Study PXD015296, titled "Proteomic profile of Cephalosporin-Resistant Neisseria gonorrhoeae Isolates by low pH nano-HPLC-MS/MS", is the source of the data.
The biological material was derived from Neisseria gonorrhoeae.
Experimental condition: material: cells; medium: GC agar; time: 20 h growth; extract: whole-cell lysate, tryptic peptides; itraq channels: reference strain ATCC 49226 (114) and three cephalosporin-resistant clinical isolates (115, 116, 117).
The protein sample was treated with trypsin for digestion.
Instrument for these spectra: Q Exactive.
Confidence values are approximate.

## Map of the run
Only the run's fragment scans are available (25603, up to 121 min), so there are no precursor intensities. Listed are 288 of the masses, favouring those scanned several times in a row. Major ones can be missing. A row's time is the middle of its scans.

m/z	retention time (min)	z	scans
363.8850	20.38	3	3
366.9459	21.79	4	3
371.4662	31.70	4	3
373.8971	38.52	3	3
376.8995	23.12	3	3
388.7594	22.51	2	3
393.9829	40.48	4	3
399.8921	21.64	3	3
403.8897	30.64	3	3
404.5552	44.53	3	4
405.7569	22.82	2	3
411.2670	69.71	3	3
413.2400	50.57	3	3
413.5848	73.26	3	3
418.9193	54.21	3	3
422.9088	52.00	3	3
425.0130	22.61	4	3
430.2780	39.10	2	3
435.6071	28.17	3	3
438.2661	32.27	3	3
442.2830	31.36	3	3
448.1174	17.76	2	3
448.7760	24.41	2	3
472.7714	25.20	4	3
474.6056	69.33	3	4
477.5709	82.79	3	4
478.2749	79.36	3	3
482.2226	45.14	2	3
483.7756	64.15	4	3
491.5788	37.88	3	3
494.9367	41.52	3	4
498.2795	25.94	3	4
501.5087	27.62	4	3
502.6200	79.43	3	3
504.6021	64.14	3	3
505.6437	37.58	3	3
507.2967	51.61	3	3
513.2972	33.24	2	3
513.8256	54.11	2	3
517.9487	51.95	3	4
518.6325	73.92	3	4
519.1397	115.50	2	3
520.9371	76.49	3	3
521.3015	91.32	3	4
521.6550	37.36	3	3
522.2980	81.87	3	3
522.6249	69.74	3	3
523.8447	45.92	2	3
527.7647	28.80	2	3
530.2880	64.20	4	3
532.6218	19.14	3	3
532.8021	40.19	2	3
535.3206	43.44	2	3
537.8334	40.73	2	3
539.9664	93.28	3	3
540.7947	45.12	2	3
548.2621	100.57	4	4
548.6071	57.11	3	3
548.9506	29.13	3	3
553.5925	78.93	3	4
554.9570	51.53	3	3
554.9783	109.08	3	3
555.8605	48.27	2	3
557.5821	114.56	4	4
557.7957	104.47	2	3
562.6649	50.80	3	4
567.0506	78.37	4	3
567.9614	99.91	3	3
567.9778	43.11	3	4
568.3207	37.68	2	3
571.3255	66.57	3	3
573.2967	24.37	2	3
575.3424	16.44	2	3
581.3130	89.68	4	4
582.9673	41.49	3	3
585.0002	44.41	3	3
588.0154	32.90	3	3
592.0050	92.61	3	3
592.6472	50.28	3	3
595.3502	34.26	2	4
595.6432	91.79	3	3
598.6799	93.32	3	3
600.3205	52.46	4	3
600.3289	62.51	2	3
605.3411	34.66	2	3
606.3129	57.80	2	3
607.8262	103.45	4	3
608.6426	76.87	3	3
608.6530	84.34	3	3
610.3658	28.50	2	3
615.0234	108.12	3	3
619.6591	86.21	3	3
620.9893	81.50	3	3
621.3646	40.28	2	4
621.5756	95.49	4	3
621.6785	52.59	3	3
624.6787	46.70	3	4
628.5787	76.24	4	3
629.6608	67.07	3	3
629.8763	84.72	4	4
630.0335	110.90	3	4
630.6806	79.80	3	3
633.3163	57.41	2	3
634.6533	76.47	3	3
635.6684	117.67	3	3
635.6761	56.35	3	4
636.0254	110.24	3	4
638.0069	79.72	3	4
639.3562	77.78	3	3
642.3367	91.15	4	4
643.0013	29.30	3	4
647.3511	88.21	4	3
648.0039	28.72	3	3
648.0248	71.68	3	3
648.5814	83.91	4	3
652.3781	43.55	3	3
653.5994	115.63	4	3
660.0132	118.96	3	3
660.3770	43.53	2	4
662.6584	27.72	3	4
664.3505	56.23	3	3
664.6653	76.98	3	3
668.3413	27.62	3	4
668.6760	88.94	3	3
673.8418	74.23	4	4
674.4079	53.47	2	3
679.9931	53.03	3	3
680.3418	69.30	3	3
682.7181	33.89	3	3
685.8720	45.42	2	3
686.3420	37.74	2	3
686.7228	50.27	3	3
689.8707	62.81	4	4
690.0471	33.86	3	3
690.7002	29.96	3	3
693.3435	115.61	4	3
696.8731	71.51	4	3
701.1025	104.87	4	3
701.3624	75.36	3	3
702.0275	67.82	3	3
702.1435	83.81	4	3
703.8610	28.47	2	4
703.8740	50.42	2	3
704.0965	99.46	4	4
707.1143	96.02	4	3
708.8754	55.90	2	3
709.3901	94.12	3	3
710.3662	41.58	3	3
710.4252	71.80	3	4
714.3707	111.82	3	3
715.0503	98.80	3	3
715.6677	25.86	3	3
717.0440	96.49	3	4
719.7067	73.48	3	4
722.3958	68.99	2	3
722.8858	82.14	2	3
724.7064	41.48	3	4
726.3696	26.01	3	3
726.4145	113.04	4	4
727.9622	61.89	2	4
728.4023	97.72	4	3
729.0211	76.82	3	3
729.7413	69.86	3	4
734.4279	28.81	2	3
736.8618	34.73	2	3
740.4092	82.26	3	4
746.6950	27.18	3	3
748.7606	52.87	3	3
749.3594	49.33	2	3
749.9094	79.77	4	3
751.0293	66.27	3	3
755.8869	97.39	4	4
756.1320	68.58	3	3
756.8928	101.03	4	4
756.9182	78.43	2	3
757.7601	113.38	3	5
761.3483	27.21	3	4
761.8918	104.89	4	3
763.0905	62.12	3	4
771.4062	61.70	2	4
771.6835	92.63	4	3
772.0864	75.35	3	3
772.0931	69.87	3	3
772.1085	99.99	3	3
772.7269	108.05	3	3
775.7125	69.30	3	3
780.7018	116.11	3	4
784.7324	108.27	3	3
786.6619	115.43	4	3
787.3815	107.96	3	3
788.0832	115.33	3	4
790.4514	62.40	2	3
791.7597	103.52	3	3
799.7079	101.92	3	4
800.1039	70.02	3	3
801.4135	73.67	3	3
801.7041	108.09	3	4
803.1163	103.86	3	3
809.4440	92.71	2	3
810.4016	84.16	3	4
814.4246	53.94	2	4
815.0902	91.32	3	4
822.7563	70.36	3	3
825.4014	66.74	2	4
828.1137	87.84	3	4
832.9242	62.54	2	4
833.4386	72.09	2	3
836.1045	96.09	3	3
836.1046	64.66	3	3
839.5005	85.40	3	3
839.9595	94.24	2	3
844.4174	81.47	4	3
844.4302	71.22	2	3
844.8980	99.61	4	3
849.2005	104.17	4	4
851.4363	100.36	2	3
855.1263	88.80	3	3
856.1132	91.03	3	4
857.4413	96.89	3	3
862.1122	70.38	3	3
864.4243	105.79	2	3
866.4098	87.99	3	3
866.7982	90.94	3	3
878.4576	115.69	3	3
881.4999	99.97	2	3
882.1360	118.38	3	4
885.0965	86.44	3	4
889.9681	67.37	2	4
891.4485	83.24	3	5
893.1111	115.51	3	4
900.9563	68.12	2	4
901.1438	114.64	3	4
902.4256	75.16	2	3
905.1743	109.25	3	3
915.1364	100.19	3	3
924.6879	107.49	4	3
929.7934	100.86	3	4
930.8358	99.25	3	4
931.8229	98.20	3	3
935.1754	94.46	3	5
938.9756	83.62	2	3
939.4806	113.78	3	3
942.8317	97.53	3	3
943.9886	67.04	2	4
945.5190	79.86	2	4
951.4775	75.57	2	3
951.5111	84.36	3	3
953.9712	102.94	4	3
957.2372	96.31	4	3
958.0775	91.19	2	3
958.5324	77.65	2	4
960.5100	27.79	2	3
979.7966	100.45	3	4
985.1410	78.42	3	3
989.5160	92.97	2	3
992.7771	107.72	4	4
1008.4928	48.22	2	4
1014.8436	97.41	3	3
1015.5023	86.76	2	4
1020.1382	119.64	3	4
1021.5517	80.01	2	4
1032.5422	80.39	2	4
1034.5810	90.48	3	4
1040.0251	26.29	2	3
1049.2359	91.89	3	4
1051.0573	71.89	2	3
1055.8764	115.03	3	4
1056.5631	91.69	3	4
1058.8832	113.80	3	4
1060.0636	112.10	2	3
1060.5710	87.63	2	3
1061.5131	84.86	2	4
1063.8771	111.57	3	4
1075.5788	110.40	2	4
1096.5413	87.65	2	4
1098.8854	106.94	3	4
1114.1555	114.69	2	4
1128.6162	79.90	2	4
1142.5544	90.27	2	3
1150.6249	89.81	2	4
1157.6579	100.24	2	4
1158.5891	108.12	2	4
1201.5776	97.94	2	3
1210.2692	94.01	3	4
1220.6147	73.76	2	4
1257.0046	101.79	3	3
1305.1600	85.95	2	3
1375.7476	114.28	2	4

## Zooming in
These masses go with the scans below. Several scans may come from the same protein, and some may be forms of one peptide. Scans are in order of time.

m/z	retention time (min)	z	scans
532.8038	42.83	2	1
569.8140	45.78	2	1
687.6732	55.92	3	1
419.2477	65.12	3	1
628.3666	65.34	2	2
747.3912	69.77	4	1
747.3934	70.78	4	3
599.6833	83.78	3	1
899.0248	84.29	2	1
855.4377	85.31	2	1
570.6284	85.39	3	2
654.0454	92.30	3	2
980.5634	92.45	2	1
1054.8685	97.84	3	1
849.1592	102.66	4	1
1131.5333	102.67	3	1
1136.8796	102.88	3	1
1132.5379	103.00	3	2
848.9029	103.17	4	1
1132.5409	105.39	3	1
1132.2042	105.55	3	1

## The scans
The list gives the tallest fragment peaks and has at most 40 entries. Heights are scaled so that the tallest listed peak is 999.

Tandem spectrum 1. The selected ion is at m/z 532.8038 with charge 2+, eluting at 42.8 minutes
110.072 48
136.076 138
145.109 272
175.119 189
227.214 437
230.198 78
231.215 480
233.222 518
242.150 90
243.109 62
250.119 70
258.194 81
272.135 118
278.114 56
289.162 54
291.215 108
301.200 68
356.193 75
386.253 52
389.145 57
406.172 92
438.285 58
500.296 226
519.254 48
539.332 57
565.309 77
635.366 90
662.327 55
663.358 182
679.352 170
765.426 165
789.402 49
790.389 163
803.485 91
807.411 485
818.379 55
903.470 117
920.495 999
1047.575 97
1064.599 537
Explained peaks:
mz,ion
175.119,y1 +R
289.162,y2 +N
565.309,y4 +YI
679.352,y5 +N
807.411,y6 +Q
258.194,b1 +[iTRAQ4plex]-L
386.253,b2 +Q
500.296,b3 +N
663.358,b4 +Y
272.135,y2-NH3
662.327,y5-NH3
790.389,y6-NH3
230.198,a1
635.366,a4
1064.599,prec
406.172,internal QNY
519.254,internal QNYI
136.076,immonium Y
145.109,whole tag
Candidate peptides:
- [iTRAQ4plex]-LQNYINR, confident
From: Patatin-like phospholipase family protein (E8M63_07330, A0AAX2TQP1)

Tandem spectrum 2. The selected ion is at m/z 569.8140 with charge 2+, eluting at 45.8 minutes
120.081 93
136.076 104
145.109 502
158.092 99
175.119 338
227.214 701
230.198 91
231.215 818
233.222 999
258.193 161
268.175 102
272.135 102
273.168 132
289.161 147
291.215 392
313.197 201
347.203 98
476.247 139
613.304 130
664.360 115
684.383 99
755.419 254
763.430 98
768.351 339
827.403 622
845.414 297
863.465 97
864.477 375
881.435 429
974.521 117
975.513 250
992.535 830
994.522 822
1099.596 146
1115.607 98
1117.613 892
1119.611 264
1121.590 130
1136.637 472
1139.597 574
Explained peaks:
mz,ion
175.119,y1 +R
347.203,y3 +AT
476.247,y4 +E
768.351,y6 +YE
881.435,y7 +I
258.193,b1 +[iTRAQ4plex]-L
863.465,b6
158.092,y1-NH3
230.198,a1
136.076,immonium Y
145.109,whole tag
Candidate peptides:
- [iTRAQ4plex]-LIYEEATR, fairly confident
From: PilG (pilG, Q57076)

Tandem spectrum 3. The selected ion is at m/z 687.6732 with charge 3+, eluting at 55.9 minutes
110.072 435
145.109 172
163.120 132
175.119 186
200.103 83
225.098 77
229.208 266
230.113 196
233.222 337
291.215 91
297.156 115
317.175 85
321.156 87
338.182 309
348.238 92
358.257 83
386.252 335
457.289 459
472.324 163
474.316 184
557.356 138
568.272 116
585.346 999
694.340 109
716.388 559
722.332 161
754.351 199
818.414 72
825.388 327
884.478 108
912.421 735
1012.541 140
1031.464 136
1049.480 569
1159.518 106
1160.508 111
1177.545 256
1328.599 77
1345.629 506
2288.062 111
Explained peaks:
mz,ion
175.119,y1 +R
338.182,y2 +Y
568.272,y4 +TE
754.351,y5 +W
825.388,y6 +A
912.421,y7 +S
1049.480,y8 +H
1177.545,y9 +Q
1345.629,y11 +PA
386.252,b3 +[iTRAQ4plex]-LGA
457.289,b4 +A
585.346,b5 +Q
716.388,b6 +M
884.478,b8 +PA
1012.541,b9 +Q
321.156,y2-NH3
1031.464,y8-H2O
1159.518,y9-H2O
1160.508,y9-NH3
1328.599,y11-NH3
358.257,a3
557.356,a5
200.103,internal AQ
225.098,internal HS
297.156,internal PAQ
110.072,immonium H
145.109,whole tag
Candidate peptides:
- [iTRAQ4plex]-LGAAQMPAQHSAWTEYR, confident
From: DNA polymerase III subunit gamma/tau (dnaX, A0AB74EN99)

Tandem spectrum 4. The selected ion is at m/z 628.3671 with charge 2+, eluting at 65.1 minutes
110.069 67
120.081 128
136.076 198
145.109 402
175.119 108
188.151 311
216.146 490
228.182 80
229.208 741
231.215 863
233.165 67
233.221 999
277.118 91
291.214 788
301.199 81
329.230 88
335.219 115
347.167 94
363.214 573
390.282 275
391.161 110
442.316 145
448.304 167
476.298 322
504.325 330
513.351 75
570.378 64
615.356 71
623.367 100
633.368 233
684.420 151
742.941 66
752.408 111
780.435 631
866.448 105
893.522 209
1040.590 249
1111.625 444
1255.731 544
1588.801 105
Explained peaks:
mz,ion
291.214,y1 +K[iTRAQ4plex]
390.282,y2 +V
504.325,y3 +N
633.368,y4 +E
780.435,y5 +F
893.522,y6 +I
1040.590,y7 +F
216.146,b1 +[iTRAQ4plex]-A
363.214,b2 +F
476.298,b3 +I
623.367,b4 +F
752.408,b5 +E
866.448,b6 +N
615.356,y4-H2O
188.151,a1
335.219,a2
448.304,a3
1255.731,prec
277.118,internal FE
391.161,internal FEN
120.081,immonium F
145.109,whole tag
Candidate peptides:
- [iTRAQ4plex]-AFIFENVK[iTRAQ4plex], confident
From: Cytosine-specific methyltransferase (ngoMIIIM, Q9F658)

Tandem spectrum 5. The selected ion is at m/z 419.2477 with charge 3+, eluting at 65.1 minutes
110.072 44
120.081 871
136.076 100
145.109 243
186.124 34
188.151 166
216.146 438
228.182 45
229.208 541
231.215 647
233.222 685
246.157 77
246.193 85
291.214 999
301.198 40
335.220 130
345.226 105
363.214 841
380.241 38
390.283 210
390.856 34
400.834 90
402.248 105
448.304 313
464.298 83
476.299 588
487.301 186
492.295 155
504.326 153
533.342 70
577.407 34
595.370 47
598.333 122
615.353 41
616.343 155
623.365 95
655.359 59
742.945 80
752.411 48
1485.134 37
Same neutral mass as scan 4, in a different charge state and at about the same time. Shared peaks include scan 4's b1, b2, b3, b4, b5, y1, y2 and y3.
Explained peaks:
mz,ion
291.214,y1 +K[iTRAQ4plex]
390.283,y2 +V
504.326,y3 +N
216.146,b1 +[iTRAQ4plex]-A
363.214,b2 +F
476.299,b3 +I
623.365,b4 +F
752.411,b5 +E
487.301,y3-NH3
615.353,y4-H2O
616.343,y4-NH3
188.151,a1
335.220,a2
448.304,a3
595.370,a4
120.081,immonium F
145.109,whole tag
Candidate peptides:
- [iTRAQ4plex]-AFIFENVK[iTRAQ4plex], confident
From: Cytosine-specific methyltransferase (ngoMIIIM, Q9F658)

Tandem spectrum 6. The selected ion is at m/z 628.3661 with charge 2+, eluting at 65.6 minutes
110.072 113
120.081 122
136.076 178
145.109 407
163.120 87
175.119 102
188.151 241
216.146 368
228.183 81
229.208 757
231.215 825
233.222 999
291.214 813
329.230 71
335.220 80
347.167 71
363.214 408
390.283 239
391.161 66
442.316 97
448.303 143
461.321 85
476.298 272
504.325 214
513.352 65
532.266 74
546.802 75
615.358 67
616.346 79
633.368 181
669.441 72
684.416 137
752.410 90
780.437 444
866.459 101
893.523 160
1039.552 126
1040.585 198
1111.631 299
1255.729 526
The same precursor as scan 4. The peaks in common include that scan's b6, y1, y2, y3, y4, y5, y6 and y7.
Explained peaks:
mz,ion
291.214,y1 +K[iTRAQ4plex]
390.283,y2 +V
504.325,y3 +N
633.368,y4 +E
780.437,y5 +F
893.523,y6 +I
1040.585,y7 +F
216.146,b1 +[iTRAQ4plex]-A
363.214,b2 +F
476.298,b3 +I
752.410,b5 +FE
866.459,b6 +N
615.358,y4-H2O
616.346,y4-NH3
188.151,a1
335.220,a2
448.303,a3
1255.729,prec
391.161,internal FEN
120.081,immonium F
145.109,whole tag
Candidate peptides:
- [iTRAQ4plex]-AFIFENVK[iTRAQ4plex], confident
From: Cytosine-specific methyltransferase (ngoMIIIM, Q9F658)

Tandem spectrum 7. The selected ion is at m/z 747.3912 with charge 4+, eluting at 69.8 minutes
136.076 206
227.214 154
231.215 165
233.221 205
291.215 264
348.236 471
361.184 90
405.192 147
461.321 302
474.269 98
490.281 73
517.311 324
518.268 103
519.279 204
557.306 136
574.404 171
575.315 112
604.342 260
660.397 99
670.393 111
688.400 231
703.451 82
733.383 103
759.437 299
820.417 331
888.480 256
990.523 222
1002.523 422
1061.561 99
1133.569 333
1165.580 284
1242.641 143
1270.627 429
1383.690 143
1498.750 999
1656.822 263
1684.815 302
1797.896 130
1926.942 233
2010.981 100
Explained peaks:
mz,ion
291.215,y1 +K[iTRAQ4plex]
348.236,y2 +G
461.321,y3 +I
574.404,y4 +L
703.451,y5 +E
660.397,b3 +[iTRAQ4plex]-QK[iTRAQ4plex]D
1133.569,b7
1270.627,b8 +H
1498.750,b10 +ID
1684.815,b11 +W
1797.896,b12 +L
1926.942,b13 +E
2010.981,b14-NH3
1656.822,a11
Candidate peptides:
- [iTRAQ4plex]-QK[iTRAQ4plex]DTNEEHIDWLETQQELIGK[iTRAQ4plex], confident
From: Bacterioferritin (bfr, A0A1D3EDF4)

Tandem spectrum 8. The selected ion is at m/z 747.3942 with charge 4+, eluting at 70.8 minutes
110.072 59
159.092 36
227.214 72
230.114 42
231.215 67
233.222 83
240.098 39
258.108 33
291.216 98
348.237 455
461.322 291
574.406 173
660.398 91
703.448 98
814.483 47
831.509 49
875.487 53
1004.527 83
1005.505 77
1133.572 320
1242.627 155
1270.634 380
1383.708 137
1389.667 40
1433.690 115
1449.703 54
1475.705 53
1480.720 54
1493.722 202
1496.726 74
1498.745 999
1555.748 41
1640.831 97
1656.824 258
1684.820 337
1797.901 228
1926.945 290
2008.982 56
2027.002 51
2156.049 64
Same precursor as scan 7. The peaks in common include that scan's b11, b12, b13, y1, y2, y3, y4 and y5.
Explained peaks:
mz,ion
291.216,y1 +K[iTRAQ4plex]
348.237,y2 +G
461.322,y3 +I
574.406,y4 +L
703.448,y5 +E
831.509,y6 +Q
660.398,b3 +[iTRAQ4plex]-QK[iTRAQ4plex]D
875.487,b5 +TN
1004.527,b6 +E
1133.572,b7 +E
1270.634,b8 +H
1383.708,b9 +I
1498.745,b10 +D
1684.820,b11 +W
1797.901,b12 +L
1926.945,b13 +E
2156.049,b15 +TQ
814.483,y6-NH3
1480.720,b10-H2O
1005.505,b14-H2O^2+
1242.627,a8
1656.824,a11
230.114,internal TQ
240.098,internal QE-H2O
258.108,internal QE
110.072,immonium H
159.092,immonium W
Candidate peptides:
- [iTRAQ4plex]-QK[iTRAQ4plex]DTNEEHIDWLETQQELIGK[iTRAQ4plex], confident
From: Bacterioferritin (bfr, A0A1D3EDF4)

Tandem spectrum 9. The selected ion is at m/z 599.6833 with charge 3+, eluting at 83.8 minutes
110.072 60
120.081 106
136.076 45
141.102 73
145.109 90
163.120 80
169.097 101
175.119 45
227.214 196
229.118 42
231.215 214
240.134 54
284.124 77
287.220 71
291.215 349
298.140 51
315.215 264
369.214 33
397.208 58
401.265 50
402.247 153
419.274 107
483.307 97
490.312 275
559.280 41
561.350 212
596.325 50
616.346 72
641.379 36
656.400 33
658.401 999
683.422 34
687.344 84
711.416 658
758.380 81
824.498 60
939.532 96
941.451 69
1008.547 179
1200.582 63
Explained peaks:
mz,ion
291.215,y1 +K[iTRAQ4plex]
419.274,y2 +Q
490.312,y3 +A
561.350,y4 +A
658.401,y5 +P
315.215,b2 +[iTRAQ4plex]-GL
483.307,b4 +PA
711.416,b6 +DI
824.498,b7 +L
939.532,b8 +D
401.265,y2-H2O
402.247,y2-NH3
641.379,y5-NH3
1008.547,b9-H2O
287.220,a2
683.422,a6
141.102,internal PA-CO
169.097,internal PA
229.118,internal DI
240.134,internal PAA
284.124,internal PAD
369.214,internal SLPA
397.208,internal LPAD
145.109,whole tag
Candidate peptides:
- [iTRAQ4plex]-GLPADILDSLPAAQK[iTRAQ4plex], confident
From: tRNA (cytidine(34)-2'-O)-methyltransferase (trmL, A0A379B1A5)

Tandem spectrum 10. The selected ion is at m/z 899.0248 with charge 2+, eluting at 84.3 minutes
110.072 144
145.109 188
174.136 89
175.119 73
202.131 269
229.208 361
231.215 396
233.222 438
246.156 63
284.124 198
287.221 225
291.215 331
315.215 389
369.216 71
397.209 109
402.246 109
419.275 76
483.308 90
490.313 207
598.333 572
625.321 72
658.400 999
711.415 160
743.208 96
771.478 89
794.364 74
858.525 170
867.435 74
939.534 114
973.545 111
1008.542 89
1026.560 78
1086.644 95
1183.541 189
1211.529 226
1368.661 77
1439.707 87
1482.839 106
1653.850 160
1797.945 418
The same neutral mass as scan 9, in a different charge state. Shared peaks include that scan's b2, b4, b6, b8, y1, y2, y3 and y5.
Explained peaks:
mz,ion
291.215,y1 +K[iTRAQ4plex]
419.275,y2 +Q
490.313,y3 +A
658.400,y5 +PA
771.478,y6 +L
858.525,y7 +S
973.545,y8 +D
1086.644,y9 +L
1482.839,y13
202.131,b1 +[iTRAQ4plex]-G
315.215,b2 +L
483.308,b4 +PA
598.333,b5 +D
711.415,b6 +I
939.534,b8 +LD
1026.560,b9 +S
402.246,y2-NH3
1008.542,b9-H2O
174.136,a1
287.221,a2
284.124,internal PAD
369.216,internal SLPA
397.209,internal LPAD
625.321,internal PADILD
145.109,whole tag
Candidate peptides:
- [iTRAQ4plex]-GLPADILDSLPAAQK[iTRAQ4plex], confident
From: tRNA (cytidine(34)-2'-O)-methyltransferase (trmL, A0A379B1A5)

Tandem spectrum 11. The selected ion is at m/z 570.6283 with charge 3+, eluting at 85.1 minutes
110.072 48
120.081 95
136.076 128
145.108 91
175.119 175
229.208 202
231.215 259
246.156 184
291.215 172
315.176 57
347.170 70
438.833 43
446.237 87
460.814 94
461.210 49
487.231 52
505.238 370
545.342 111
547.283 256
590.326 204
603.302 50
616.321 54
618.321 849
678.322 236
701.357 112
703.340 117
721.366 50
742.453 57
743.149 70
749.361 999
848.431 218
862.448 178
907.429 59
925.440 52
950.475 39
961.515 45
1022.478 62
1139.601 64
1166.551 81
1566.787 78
Explained peaks:
mz,ion
175.119,y1 +R
246.156,y2 +A
446.237,y4 +AE
547.283,y5 +T
678.322,y6 +M
862.448,y8 +LA
347.170,b2 +[iTRAQ4plex]-SD
505.238,b4 +TG
618.321,b5 +L
749.361,b6 +M
848.431,b7 +V
961.515,b8 +L
487.231,b4-H2O
590.326,a5
721.366,a6
145.108,whole tag
Candidate peptides:
- [iTRAQ4plex]-SDTGLMVLAMTAEAR, confident
From: DNA polymerase III subunit gamma/tau (dnaX, A0AB74EN99)

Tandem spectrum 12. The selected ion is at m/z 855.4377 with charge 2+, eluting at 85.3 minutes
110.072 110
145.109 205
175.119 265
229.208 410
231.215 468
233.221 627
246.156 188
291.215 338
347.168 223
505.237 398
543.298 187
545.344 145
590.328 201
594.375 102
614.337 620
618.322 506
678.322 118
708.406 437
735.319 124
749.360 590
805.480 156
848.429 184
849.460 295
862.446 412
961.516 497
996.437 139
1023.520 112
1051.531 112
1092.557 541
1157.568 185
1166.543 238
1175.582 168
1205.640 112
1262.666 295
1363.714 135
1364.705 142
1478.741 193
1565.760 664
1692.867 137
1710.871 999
The same neutral mass as scan 11, in a different charge state and at about the same time. Recurring here: that scan's b5, b6, b7, b8, y1, y2, y6 and y8.
Explained peaks:
mz,ion
175.119,y1 +R
246.156,y2 +A
678.322,y6
862.446,y8 +LA
1092.557,y10 +MV
1205.640,y11 +L
1262.666,y12 +G
1363.714,y13 +T
1478.741,y14 +D
347.168,b2 +[iTRAQ4plex]-SD
505.237,b4 +TG
618.322,b5 +L
749.360,b6 +M
848.429,b7 +V
961.516,b8 +L
590.328,a5
145.109,whole tag
Candidate peptides:
- [iTRAQ4plex]-SDTGLMVLAMTAEAR, confident
From: DNA polymerase III subunit gamma/tau (dnaX, A0AB74EN99)

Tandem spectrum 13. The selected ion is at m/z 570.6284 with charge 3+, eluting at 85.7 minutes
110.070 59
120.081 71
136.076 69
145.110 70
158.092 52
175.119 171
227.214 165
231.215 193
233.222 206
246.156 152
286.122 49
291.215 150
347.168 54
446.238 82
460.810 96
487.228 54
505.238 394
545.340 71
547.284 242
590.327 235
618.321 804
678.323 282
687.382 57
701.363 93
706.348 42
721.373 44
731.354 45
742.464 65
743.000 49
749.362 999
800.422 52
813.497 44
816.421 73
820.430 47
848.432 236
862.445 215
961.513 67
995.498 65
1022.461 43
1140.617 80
Same precursor as scan 11. Shared peaks include that scan's b7, b8, y1, y2, y4, y5, y6 and y8.
Explained peaks:
mz,ion
175.119,y1 +R
246.156,y2 +A
446.238,y4 +AE
547.284,y5 +T
678.323,y6 +M
862.445,y8 +LA
347.168,b2 +[iTRAQ4plex]-SD
505.238,b4 +TG
618.321,b5 +L
749.362,b6 +M
848.432,b7 +V
961.513,b8 +L
158.092,y1-NH3
487.228,b4-H2O
731.354,b6-H2O
590.327,a5
820.430,a7
145.110,whole tag
Candidate peptides:
- [iTRAQ4plex]-SDTGLMVLAMTAEAR, confident
From: DNA polymerase III subunit gamma/tau (dnaX, A0AB74EN99)

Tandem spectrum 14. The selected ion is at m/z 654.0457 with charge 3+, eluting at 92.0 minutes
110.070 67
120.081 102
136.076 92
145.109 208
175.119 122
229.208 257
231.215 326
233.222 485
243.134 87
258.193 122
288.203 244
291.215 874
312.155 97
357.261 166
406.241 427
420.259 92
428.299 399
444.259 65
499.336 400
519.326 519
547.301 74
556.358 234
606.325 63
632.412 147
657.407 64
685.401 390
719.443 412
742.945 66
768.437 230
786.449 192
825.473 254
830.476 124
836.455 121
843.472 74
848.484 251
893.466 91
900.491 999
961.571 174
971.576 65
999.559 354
Explained peaks:
mz,ion
291.215,y1 +K[iTRAQ4plex]
406.241,y2 +D
519.326,y3 +L
632.412,y4 +L
719.443,y5 +S
848.484,y6 +E
961.571,y7 +L
258.193,b1 +[iTRAQ4plex]-L
357.261,b2 +V
428.299,b3 +A
499.336,b4 +A
556.358,b5 +G
685.401,b6 +E
786.449,b7 +T
843.472,b8 +G
900.491,b9 +G
999.559,b10 +V
830.476,y6-H2O
768.437,b7-H2O
657.407,a6
243.134,internal LE
145.109,whole tag
Candidate peptides:
- [iTRAQ4plex]-LVAAGETGGVLESLLDK[iTRAQ4plex], confident
From: PilG (pilG, Q57076)

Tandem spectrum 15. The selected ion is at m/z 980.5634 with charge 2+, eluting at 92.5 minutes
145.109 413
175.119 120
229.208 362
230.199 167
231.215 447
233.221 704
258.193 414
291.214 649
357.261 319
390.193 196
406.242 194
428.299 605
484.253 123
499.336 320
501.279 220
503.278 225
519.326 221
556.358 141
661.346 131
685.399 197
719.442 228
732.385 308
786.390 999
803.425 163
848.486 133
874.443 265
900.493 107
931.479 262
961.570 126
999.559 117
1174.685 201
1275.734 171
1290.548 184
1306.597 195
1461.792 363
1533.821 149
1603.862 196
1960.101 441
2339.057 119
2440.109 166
Same neutral mass as scan 14, at another charge and at about the same time. The peaks in common include that scan's b9, b10, y1, y2, y3, y5, y6 and y7.
Explained peaks:
mz,ion
291.214,y1 +K[iTRAQ4plex]
406.242,y2 +D
519.326,y3 +L
719.442,y5 +SL
848.486,y6 +E
961.570,y7 +L
1174.685,y10 +GGV
1275.734,y11 +T
1461.792,y13 +GE
1603.862,y15 +AA
258.193,b1 +[iTRAQ4plex]-L
357.261,b2 +V
428.299,b3 +A
499.336,b4 +A
556.358,b5 +G
685.399,b6 +E
900.493,b9 +TGG
999.559,b10 +V
230.199,a1
145.109,whole tag
Candidate peptides:
- [iTRAQ4plex]-LVAAGETGGVLESLLDK[iTRAQ4plex], confident
From: PilG (pilG, Q57076)

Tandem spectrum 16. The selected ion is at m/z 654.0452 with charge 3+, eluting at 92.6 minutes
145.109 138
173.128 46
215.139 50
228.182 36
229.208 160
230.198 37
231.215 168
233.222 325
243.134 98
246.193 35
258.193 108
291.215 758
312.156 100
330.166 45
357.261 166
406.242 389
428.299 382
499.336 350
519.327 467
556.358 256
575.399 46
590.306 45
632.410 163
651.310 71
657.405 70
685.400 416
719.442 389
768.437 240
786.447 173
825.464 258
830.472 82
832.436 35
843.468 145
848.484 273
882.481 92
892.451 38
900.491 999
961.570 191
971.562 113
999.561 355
The same precursor as scan 14. The peaks in common include that scan's b10, y1, y2, y3, y4, y5, y6 and y7.
Explained peaks:
mz,ion
291.215,y1 +K[iTRAQ4plex]
406.242,y2 +D
519.327,y3 +L
632.410,y4 +L
719.442,y5 +S
848.484,y6 +E
961.570,y7 +L
258.193,b1 +[iTRAQ4plex]-L
357.261,b2 +V
428.299,b3 +A
499.336,b4 +A
556.358,b5 +G
685.400,b6 +E
786.447,b7 +T
843.468,b8 +G
900.491,b9 +G
999.561,b10 +V
830.472,y6-H2O
768.437,b7-H2O
825.464,b8-H2O
882.481,b9-H2O
230.198,a1
657.405,a6
971.562,a10
215.139,internal LE-CO
243.134,internal LE
312.156,internal LES-H2O
330.166,internal LES
145.109,whole tag
Candidate peptides:
- [iTRAQ4plex]-LVAAGETGGVLESLLDK[iTRAQ4plex], confident
From: PilG (pilG, Q57076)

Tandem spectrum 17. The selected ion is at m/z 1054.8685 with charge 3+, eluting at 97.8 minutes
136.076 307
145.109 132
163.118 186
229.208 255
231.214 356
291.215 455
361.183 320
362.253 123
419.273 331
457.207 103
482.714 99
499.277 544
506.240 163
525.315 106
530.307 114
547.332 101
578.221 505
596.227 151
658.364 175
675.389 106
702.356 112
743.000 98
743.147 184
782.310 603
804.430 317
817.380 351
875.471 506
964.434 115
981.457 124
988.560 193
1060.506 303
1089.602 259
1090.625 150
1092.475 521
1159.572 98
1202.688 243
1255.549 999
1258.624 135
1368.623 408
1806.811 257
Explained peaks:
mz,ion
291.215,y1 +K[iTRAQ4plex]
362.253,y2 +A
419.273,y3 +G
547.332,y4 +Q
675.389,y5 +Q
804.430,y6 +E
875.471,y7 +A
988.560,y8 +L
1089.602,y9 +T
1202.688,y10 +L
361.183,b2 +[iTRAQ4plex]-TD
702.356,b5 +PPF
817.380,b6 +D
964.434,b7 +M[Oxidation]
1092.475,b8 +Q
1255.549,b9 +Y
1368.623,b10 +L
530.307,y4-NH3
658.364,y5-NH3
457.207,internal DPPF
136.076,immonium Y
145.109,whole tag
Candidate peptides:
- [iTRAQ4plex]-TDPPFDM[Oxidation]QYLYSTQLLTLAEQQGAK[iTRAQ4plex], confident
From: Glutathione synthetase (gshB, A0AAX2TPI9)

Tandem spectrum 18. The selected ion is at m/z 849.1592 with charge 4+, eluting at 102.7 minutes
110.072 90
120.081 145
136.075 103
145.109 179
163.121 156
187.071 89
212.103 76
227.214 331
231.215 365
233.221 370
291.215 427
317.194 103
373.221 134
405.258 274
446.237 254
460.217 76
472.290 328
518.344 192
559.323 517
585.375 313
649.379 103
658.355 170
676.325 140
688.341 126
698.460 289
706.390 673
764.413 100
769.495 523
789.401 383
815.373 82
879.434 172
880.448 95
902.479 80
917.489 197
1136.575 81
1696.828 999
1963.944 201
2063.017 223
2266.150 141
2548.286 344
Explained peaks:
mz,ion
291.215,y1 +K[iTRAQ4plex]
405.258,y2 +N
518.344,y3 +L
649.379,y4 +M
764.413,y5 +D
879.434,y6 +D
1136.575,y9 +GSL
317.194,b2 +[iTRAQ4plex]-AT
446.237,b3 +E
559.323,b4 +L
706.390,b5 +F
917.489,b7 +PN
120.081,immonium F
145.109,whole tag
Candidate peptides:
- [iTRAQ4plex]-ATELFPNM[Oxidation]MLQMSSIGEESGSLDDMLNK[iTRAQ4plex] picked at isotope +1, tentative
- [iTRAQ4plex]-ATELFPNMM[Oxidation]LQMSSIGEESGSLDDMLNK[iTRAQ4plex] picked at isotope +1, doubtful
- [iTRAQ4plex]-ATELFPNMMLQM[Oxidation]SSIGEESGSLDDMLNK[iTRAQ4plex] picked at isotope +1, doubtful
The peaks do not settle the modification site.
From: PilG (pilG, Q57076)

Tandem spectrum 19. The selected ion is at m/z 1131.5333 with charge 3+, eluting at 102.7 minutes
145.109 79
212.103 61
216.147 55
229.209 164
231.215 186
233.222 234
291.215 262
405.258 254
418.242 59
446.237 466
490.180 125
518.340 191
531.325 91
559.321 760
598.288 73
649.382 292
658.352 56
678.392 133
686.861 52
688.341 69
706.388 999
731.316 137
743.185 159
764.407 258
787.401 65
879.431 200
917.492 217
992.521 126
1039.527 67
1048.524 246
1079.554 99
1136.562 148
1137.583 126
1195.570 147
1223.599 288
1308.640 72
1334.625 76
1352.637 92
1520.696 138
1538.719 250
Explained peaks:
mz,ion
291.215,y1 +K[iTRAQ4plex]
405.258,y2 +N
518.340,y3 +L
649.382,y4 +M
764.407,y5 +D
879.431,y6 +D
992.521,y7 +L
1079.554,y8 +S
1136.562,y9 +G
1223.599,y10 +S
1352.637,y11 +E
1538.719,y13 +GE
216.147,b1 +[iTRAQ4plex]-A
446.237,b3 +TE
559.321,b4 +L
706.388,b5 +F
917.492,b7 +PN
1048.524,b8 +M
1195.570,b9 +M[Oxidation]
1308.640,b10 +L
1334.625,y11-H2O
1520.696,y13-H2O
418.242,a3
531.325,a4
678.392,a5
212.103,internal PN
490.180,internal PNMM[Oxidation]
145.109,whole tag
Candidate peptides:
- [iTRAQ4plex]-ATELFPNMM[Oxidation]LQMSSIGEESGSLDDMLNK[iTRAQ4plex], confident
From: PilG (pilG, Q57076)

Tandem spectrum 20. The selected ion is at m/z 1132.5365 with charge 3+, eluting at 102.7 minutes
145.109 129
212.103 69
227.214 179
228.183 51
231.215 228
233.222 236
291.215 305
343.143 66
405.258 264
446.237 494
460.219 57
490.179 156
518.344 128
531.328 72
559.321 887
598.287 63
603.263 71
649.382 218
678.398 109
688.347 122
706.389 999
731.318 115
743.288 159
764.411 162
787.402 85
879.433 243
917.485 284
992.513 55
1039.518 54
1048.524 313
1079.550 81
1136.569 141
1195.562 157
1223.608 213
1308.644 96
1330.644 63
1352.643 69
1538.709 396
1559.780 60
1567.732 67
Explained peaks:
mz,ion
291.215,y1 +K[iTRAQ4plex]
405.258,y2 +N
518.344,y3 +L
649.382,y4 +M
764.411,y5 +D
879.433,y6 +D
992.513,y7 +L
1079.550,y8 +S
1136.569,y9 +G
1223.608,y10 +S
1352.643,y11 +E
1538.709,y13 +GE
446.237,b3 +[iTRAQ4plex]-ATE
559.321,b4 +L
706.389,b5 +F
917.485,b7 +PN
1048.524,b8 +M
1195.562,b9 +M[Oxidation]
1308.644,b10 +L
1567.732,b12 +QM
531.328,a4
678.398,a5
212.103,internal PN
343.143,internal PNM
460.219,internal LQMS
490.179,internal PNMM[Oxidation]
603.263,internal PNMM[Oxidation]L
731.318,internal PNMM[Oxidation]LQ
145.109,whole tag
Candidate peptides:
- [iTRAQ4plex]-ATELFPNMM[Oxidation]LQMSSIGEESGSLDDMLNK[iTRAQ4plex] picked at isotope +3, fairly confident
From: PilG (pilG, Q57076)

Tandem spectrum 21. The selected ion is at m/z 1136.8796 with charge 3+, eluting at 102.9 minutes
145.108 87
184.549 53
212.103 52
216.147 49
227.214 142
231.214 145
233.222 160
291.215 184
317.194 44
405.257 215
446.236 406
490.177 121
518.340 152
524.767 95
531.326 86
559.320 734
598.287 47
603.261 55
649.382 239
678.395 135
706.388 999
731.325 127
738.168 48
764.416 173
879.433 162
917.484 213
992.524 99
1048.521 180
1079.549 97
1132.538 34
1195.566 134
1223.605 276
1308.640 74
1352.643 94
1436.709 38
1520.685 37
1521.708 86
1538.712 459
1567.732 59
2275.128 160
Relative to scan 19, the neutral mass is about 16.04 Da heavier. Recurring here: that scan's y4, y5, y6, y7, y8, y10, y11 and y13.
Explained peaks:
mz,ion
291.215,y1 +K[iTRAQ4plex]
405.257,y2 +N
518.340,y3 +L
649.382,y4 +M
764.416,y5 +D
879.433,y6 +D
992.524,y7 +L
1079.549,y8 +S
1223.605,y10 +SG
1352.643,y11 +E
1538.712,y13 +GE
216.147,b1 +[iTRAQ4plex]-A
317.194,b2 +T
446.236,b3 +E
559.320,b4 +L
706.388,b5 +F
917.484,b7 +PN
1048.521,b8 +M
1195.566,b9 +M[Oxidation]
1308.640,b10 +L
1436.709,b11 +Q
531.326,a4
678.395,a5
212.103,internal PN
490.177,internal PNMM[Oxidation]
603.261,internal PNMM[Oxidation]L
731.325,internal PNMM[Oxidation]LQ
145.108,whole tag
Candidate peptides:
- [iTRAQ4plex]-ATELFPNMM[Oxidation]LQM[Oxidation]SSIGEESGSLDDMLNK[iTRAQ4plex], fairly confident
From: PilG (pilG, Q57076)

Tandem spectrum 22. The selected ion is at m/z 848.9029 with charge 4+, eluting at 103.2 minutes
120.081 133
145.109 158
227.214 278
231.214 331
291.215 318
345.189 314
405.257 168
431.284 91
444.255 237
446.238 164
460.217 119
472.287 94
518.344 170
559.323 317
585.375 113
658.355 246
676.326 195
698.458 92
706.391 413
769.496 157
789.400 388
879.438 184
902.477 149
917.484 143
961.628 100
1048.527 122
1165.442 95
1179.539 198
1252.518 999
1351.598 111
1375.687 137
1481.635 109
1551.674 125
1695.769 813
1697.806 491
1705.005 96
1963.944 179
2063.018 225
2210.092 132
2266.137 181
The same neutral mass as scan 19, in a different charge state. Shared peaks include scan 19's b4, b5, b7, b8, y1, y2, y3 and y6.
Explained peaks:
mz,ion
291.215,y1 +K[iTRAQ4plex]
405.257,y2 +N
518.344,y3 +L
879.438,y6 +DDM
446.238,b3 +[iTRAQ4plex]-ATE
559.323,b4 +L
706.391,b5 +F
917.484,b7 +PN
1048.527,b8 +M
120.081,immonium F
145.109,whole tag
Candidate peptides:
- [iTRAQ4plex]-ATELFPNMM[Oxidation]LQMSSIGEESGSLDDMLNK[iTRAQ4plex], tentative
- [iTRAQ4plex]-ATELFPNMMLQM[Oxidation]SSIGEESGSLDDMLNK[iTRAQ4plex], doubtful
The peaks do not settle the modification site.
From: PilG (pilG, Q57076)

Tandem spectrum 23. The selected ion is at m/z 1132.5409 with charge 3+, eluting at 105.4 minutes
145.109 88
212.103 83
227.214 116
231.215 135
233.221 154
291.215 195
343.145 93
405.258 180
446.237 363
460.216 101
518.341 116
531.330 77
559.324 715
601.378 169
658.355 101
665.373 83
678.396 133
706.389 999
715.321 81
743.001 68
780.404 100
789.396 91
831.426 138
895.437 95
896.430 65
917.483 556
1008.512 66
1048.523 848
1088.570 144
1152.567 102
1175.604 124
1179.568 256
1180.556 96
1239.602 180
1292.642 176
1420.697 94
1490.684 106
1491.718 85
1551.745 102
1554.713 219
Explained peaks:
mz,ion
291.215,y1 +K[iTRAQ4plex]
405.258,y2 +N
518.341,y3 +L
665.373,y4 +M[Oxidation]
780.404,y5 +D
895.437,y6 +D
1008.512,y7 +L
1152.567,y9 +GS
1239.602,y10 +S
1554.713,y13 +GEE
446.237,b3 +[iTRAQ4plex]-ATE
559.324,b4 +L
706.389,b5 +F
917.483,b7 +PN
1048.523,b8 +M
1179.568,b9 +M
1292.642,b10 +L
1420.697,b11 +Q
1551.745,b12 +M
601.378,y4-CH4SO
831.426,y6-CH4SO
1088.570,y9-CH4SO
1175.604,y10-CH4SO
678.396,a5
212.103,internal PN
343.145,internal PNM
145.109,whole tag
Candidate peptides:
- [iTRAQ4plex]-ATELFPNMMLQMSSIGEESGSLDDM[Oxidation]LNK[iTRAQ4plex] picked at isotope +3, confident
From: PilG (pilG, Q57076)

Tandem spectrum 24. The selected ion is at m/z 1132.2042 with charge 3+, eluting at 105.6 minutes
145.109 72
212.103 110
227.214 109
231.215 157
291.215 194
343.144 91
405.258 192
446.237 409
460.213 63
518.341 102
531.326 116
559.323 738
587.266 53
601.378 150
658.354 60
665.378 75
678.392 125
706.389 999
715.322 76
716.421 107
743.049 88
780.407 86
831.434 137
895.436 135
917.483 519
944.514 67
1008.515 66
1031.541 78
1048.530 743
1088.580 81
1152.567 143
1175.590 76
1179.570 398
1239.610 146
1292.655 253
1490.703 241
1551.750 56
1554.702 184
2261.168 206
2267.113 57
Explained peaks:
mz,ion
291.215,y1 +K[iTRAQ4plex]
405.258,y2 +N
518.341,y3 +L
665.378,y4 +M[Oxidation]
780.407,y5 +D
895.436,y6 +D
1008.515,y7 +L
1152.567,y9 +GS
1239.610,y10 +S
1554.702,y13 +GEE
446.237,b3 +[iTRAQ4plex]-ATE
559.323,b4 +L
706.389,b5 +F
917.483,b7 +PN
1048.530,b8 +M
1179.570,b9 +M
1292.655,b10 +L
1551.750,b12 +QM
601.378,y4-CH4SO
831.434,y6-CH4SO
944.514,y7-CH4SO
1490.703,y13-CH4SO
531.326,a4
678.392,a5
212.103,internal PN
343.144,internal PNM
587.266,internal PNMML
715.322,internal PNMMLQ
145.109,whole tag
Candidate peptides:
- [iTRAQ4plex]-ATELFPNMMLQMSSIGEESGSLDDM[Oxidation]LNK[iTRAQ4plex] picked at isotope +2, confident
From: PilG (pilG, Q57076)

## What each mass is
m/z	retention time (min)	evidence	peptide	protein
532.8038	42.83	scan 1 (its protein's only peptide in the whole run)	[iTRAQ4plex]-LQNYINR	Patatin-like phospholipase family protein (A0AAX2TQP1) (rests on one peptide)
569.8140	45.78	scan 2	[iTRAQ4plex]-LIYEEATR	pilG
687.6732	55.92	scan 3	[iTRAQ4plex]-LGAAQMPAQHSAWTEYR	dnaX
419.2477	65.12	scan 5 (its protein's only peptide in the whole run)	[iTRAQ4plex]-AFIFENVK[iTRAQ4plex]	ngoMIIIM (rests on one peptide)
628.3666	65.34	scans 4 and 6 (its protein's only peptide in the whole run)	[iTRAQ4plex]-AFIFENVK[iTRAQ4plex]	ngoMIIIM (rests on one peptide)
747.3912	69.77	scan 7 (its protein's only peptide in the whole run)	[iTRAQ4plex]-QK[iTRAQ4plex]DTNEEHIDWLETQQELIGK[iTRAQ4plex]	bfr (rests on one peptide)
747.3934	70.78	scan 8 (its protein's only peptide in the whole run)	[iTRAQ4plex]-QK[iTRAQ4plex]DTNEEHIDWLETQQELIGK[iTRAQ4plex]	bfr (rests on one peptide)
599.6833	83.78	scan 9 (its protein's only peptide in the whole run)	[iTRAQ4plex]-GLPADILDSLPAAQK[iTRAQ4plex]	trmL (rests on one peptide)
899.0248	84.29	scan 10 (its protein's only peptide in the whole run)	[iTRAQ4plex]-GLPADILDSLPAAQK[iTRAQ4plex]	trmL (rests on one peptide)
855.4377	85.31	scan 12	[iTRAQ4plex]-SDTGLMVLAMTAEAR	dnaX
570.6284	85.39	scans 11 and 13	[iTRAQ4plex]-SDTGLMVLAMTAEAR	dnaX
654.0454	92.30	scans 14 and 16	[iTRAQ4plex]-LVAAGETGGVLESLLDK[iTRAQ4plex]	pilG
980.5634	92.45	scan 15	[iTRAQ4plex]-LVAAGETGGVLESLLDK[iTRAQ4plex]	pilG
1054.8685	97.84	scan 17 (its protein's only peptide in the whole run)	[iTRAQ4plex]-TDPPFDM[Oxidation]QYLYSTQLLTLAEQQGAK[iTRAQ4plex]	gshB (rests on one peptide)
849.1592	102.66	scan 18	[iTRAQ4plex]-ATELFPNM[Oxidation]MLQMSSIGEESGSLDDMLNK[iTRAQ4plex] picked at isotope +1 (site uncertain)	pilG
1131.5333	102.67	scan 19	[iTRAQ4plex]-ATELFPNMM[Oxidation]LQMSSIGEESGSLDDMLNK[iTRAQ4plex]	pilG
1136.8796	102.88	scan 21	[iTRAQ4plex]-ATELFPNMM[Oxidation]LQM[Oxidation]SSIGEESGSLDDMLNK[iTRAQ4plex]	pilG
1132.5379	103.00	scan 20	[iTRAQ4plex]-ATELFPNMM[Oxidation]LQMSSIGEESGSLDDMLNK[iTRAQ4plex] picked at isotope +3	pilG
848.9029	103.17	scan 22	[iTRAQ4plex]-ATELFPNMM[Oxidation]LQMSSIGEESGSLDDMLNK[iTRAQ4plex] (site uncertain)	pilG
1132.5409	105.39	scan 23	[iTRAQ4plex]-ATELFPNMMLQMSSIGEESGSLDDM[Oxidation]LNK[iTRAQ4plex] picked at isotope +3	pilG
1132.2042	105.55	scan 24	[iTRAQ4plex]-ATELFPNMMLQMSSIGEESGSLDDM[Oxidation]LNK[iTRAQ4plex] picked at isotope +2	pilG

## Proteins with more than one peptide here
- Scans 2, 14, 15, 16, 18, 19, 20, 21, 22, 23 and 24: 3 peptides of PilG (pilG, Q57076). These scans cover residues 140-156, 307-314 and 332-359 of its 410 residues.
- Scans 3, 11, 12 and 13: 2 peptides of DNA polymerase III subunit gamma/tau (dnaX, A0AB74EN99). These scans cover residues 618-649 of its 736 residues.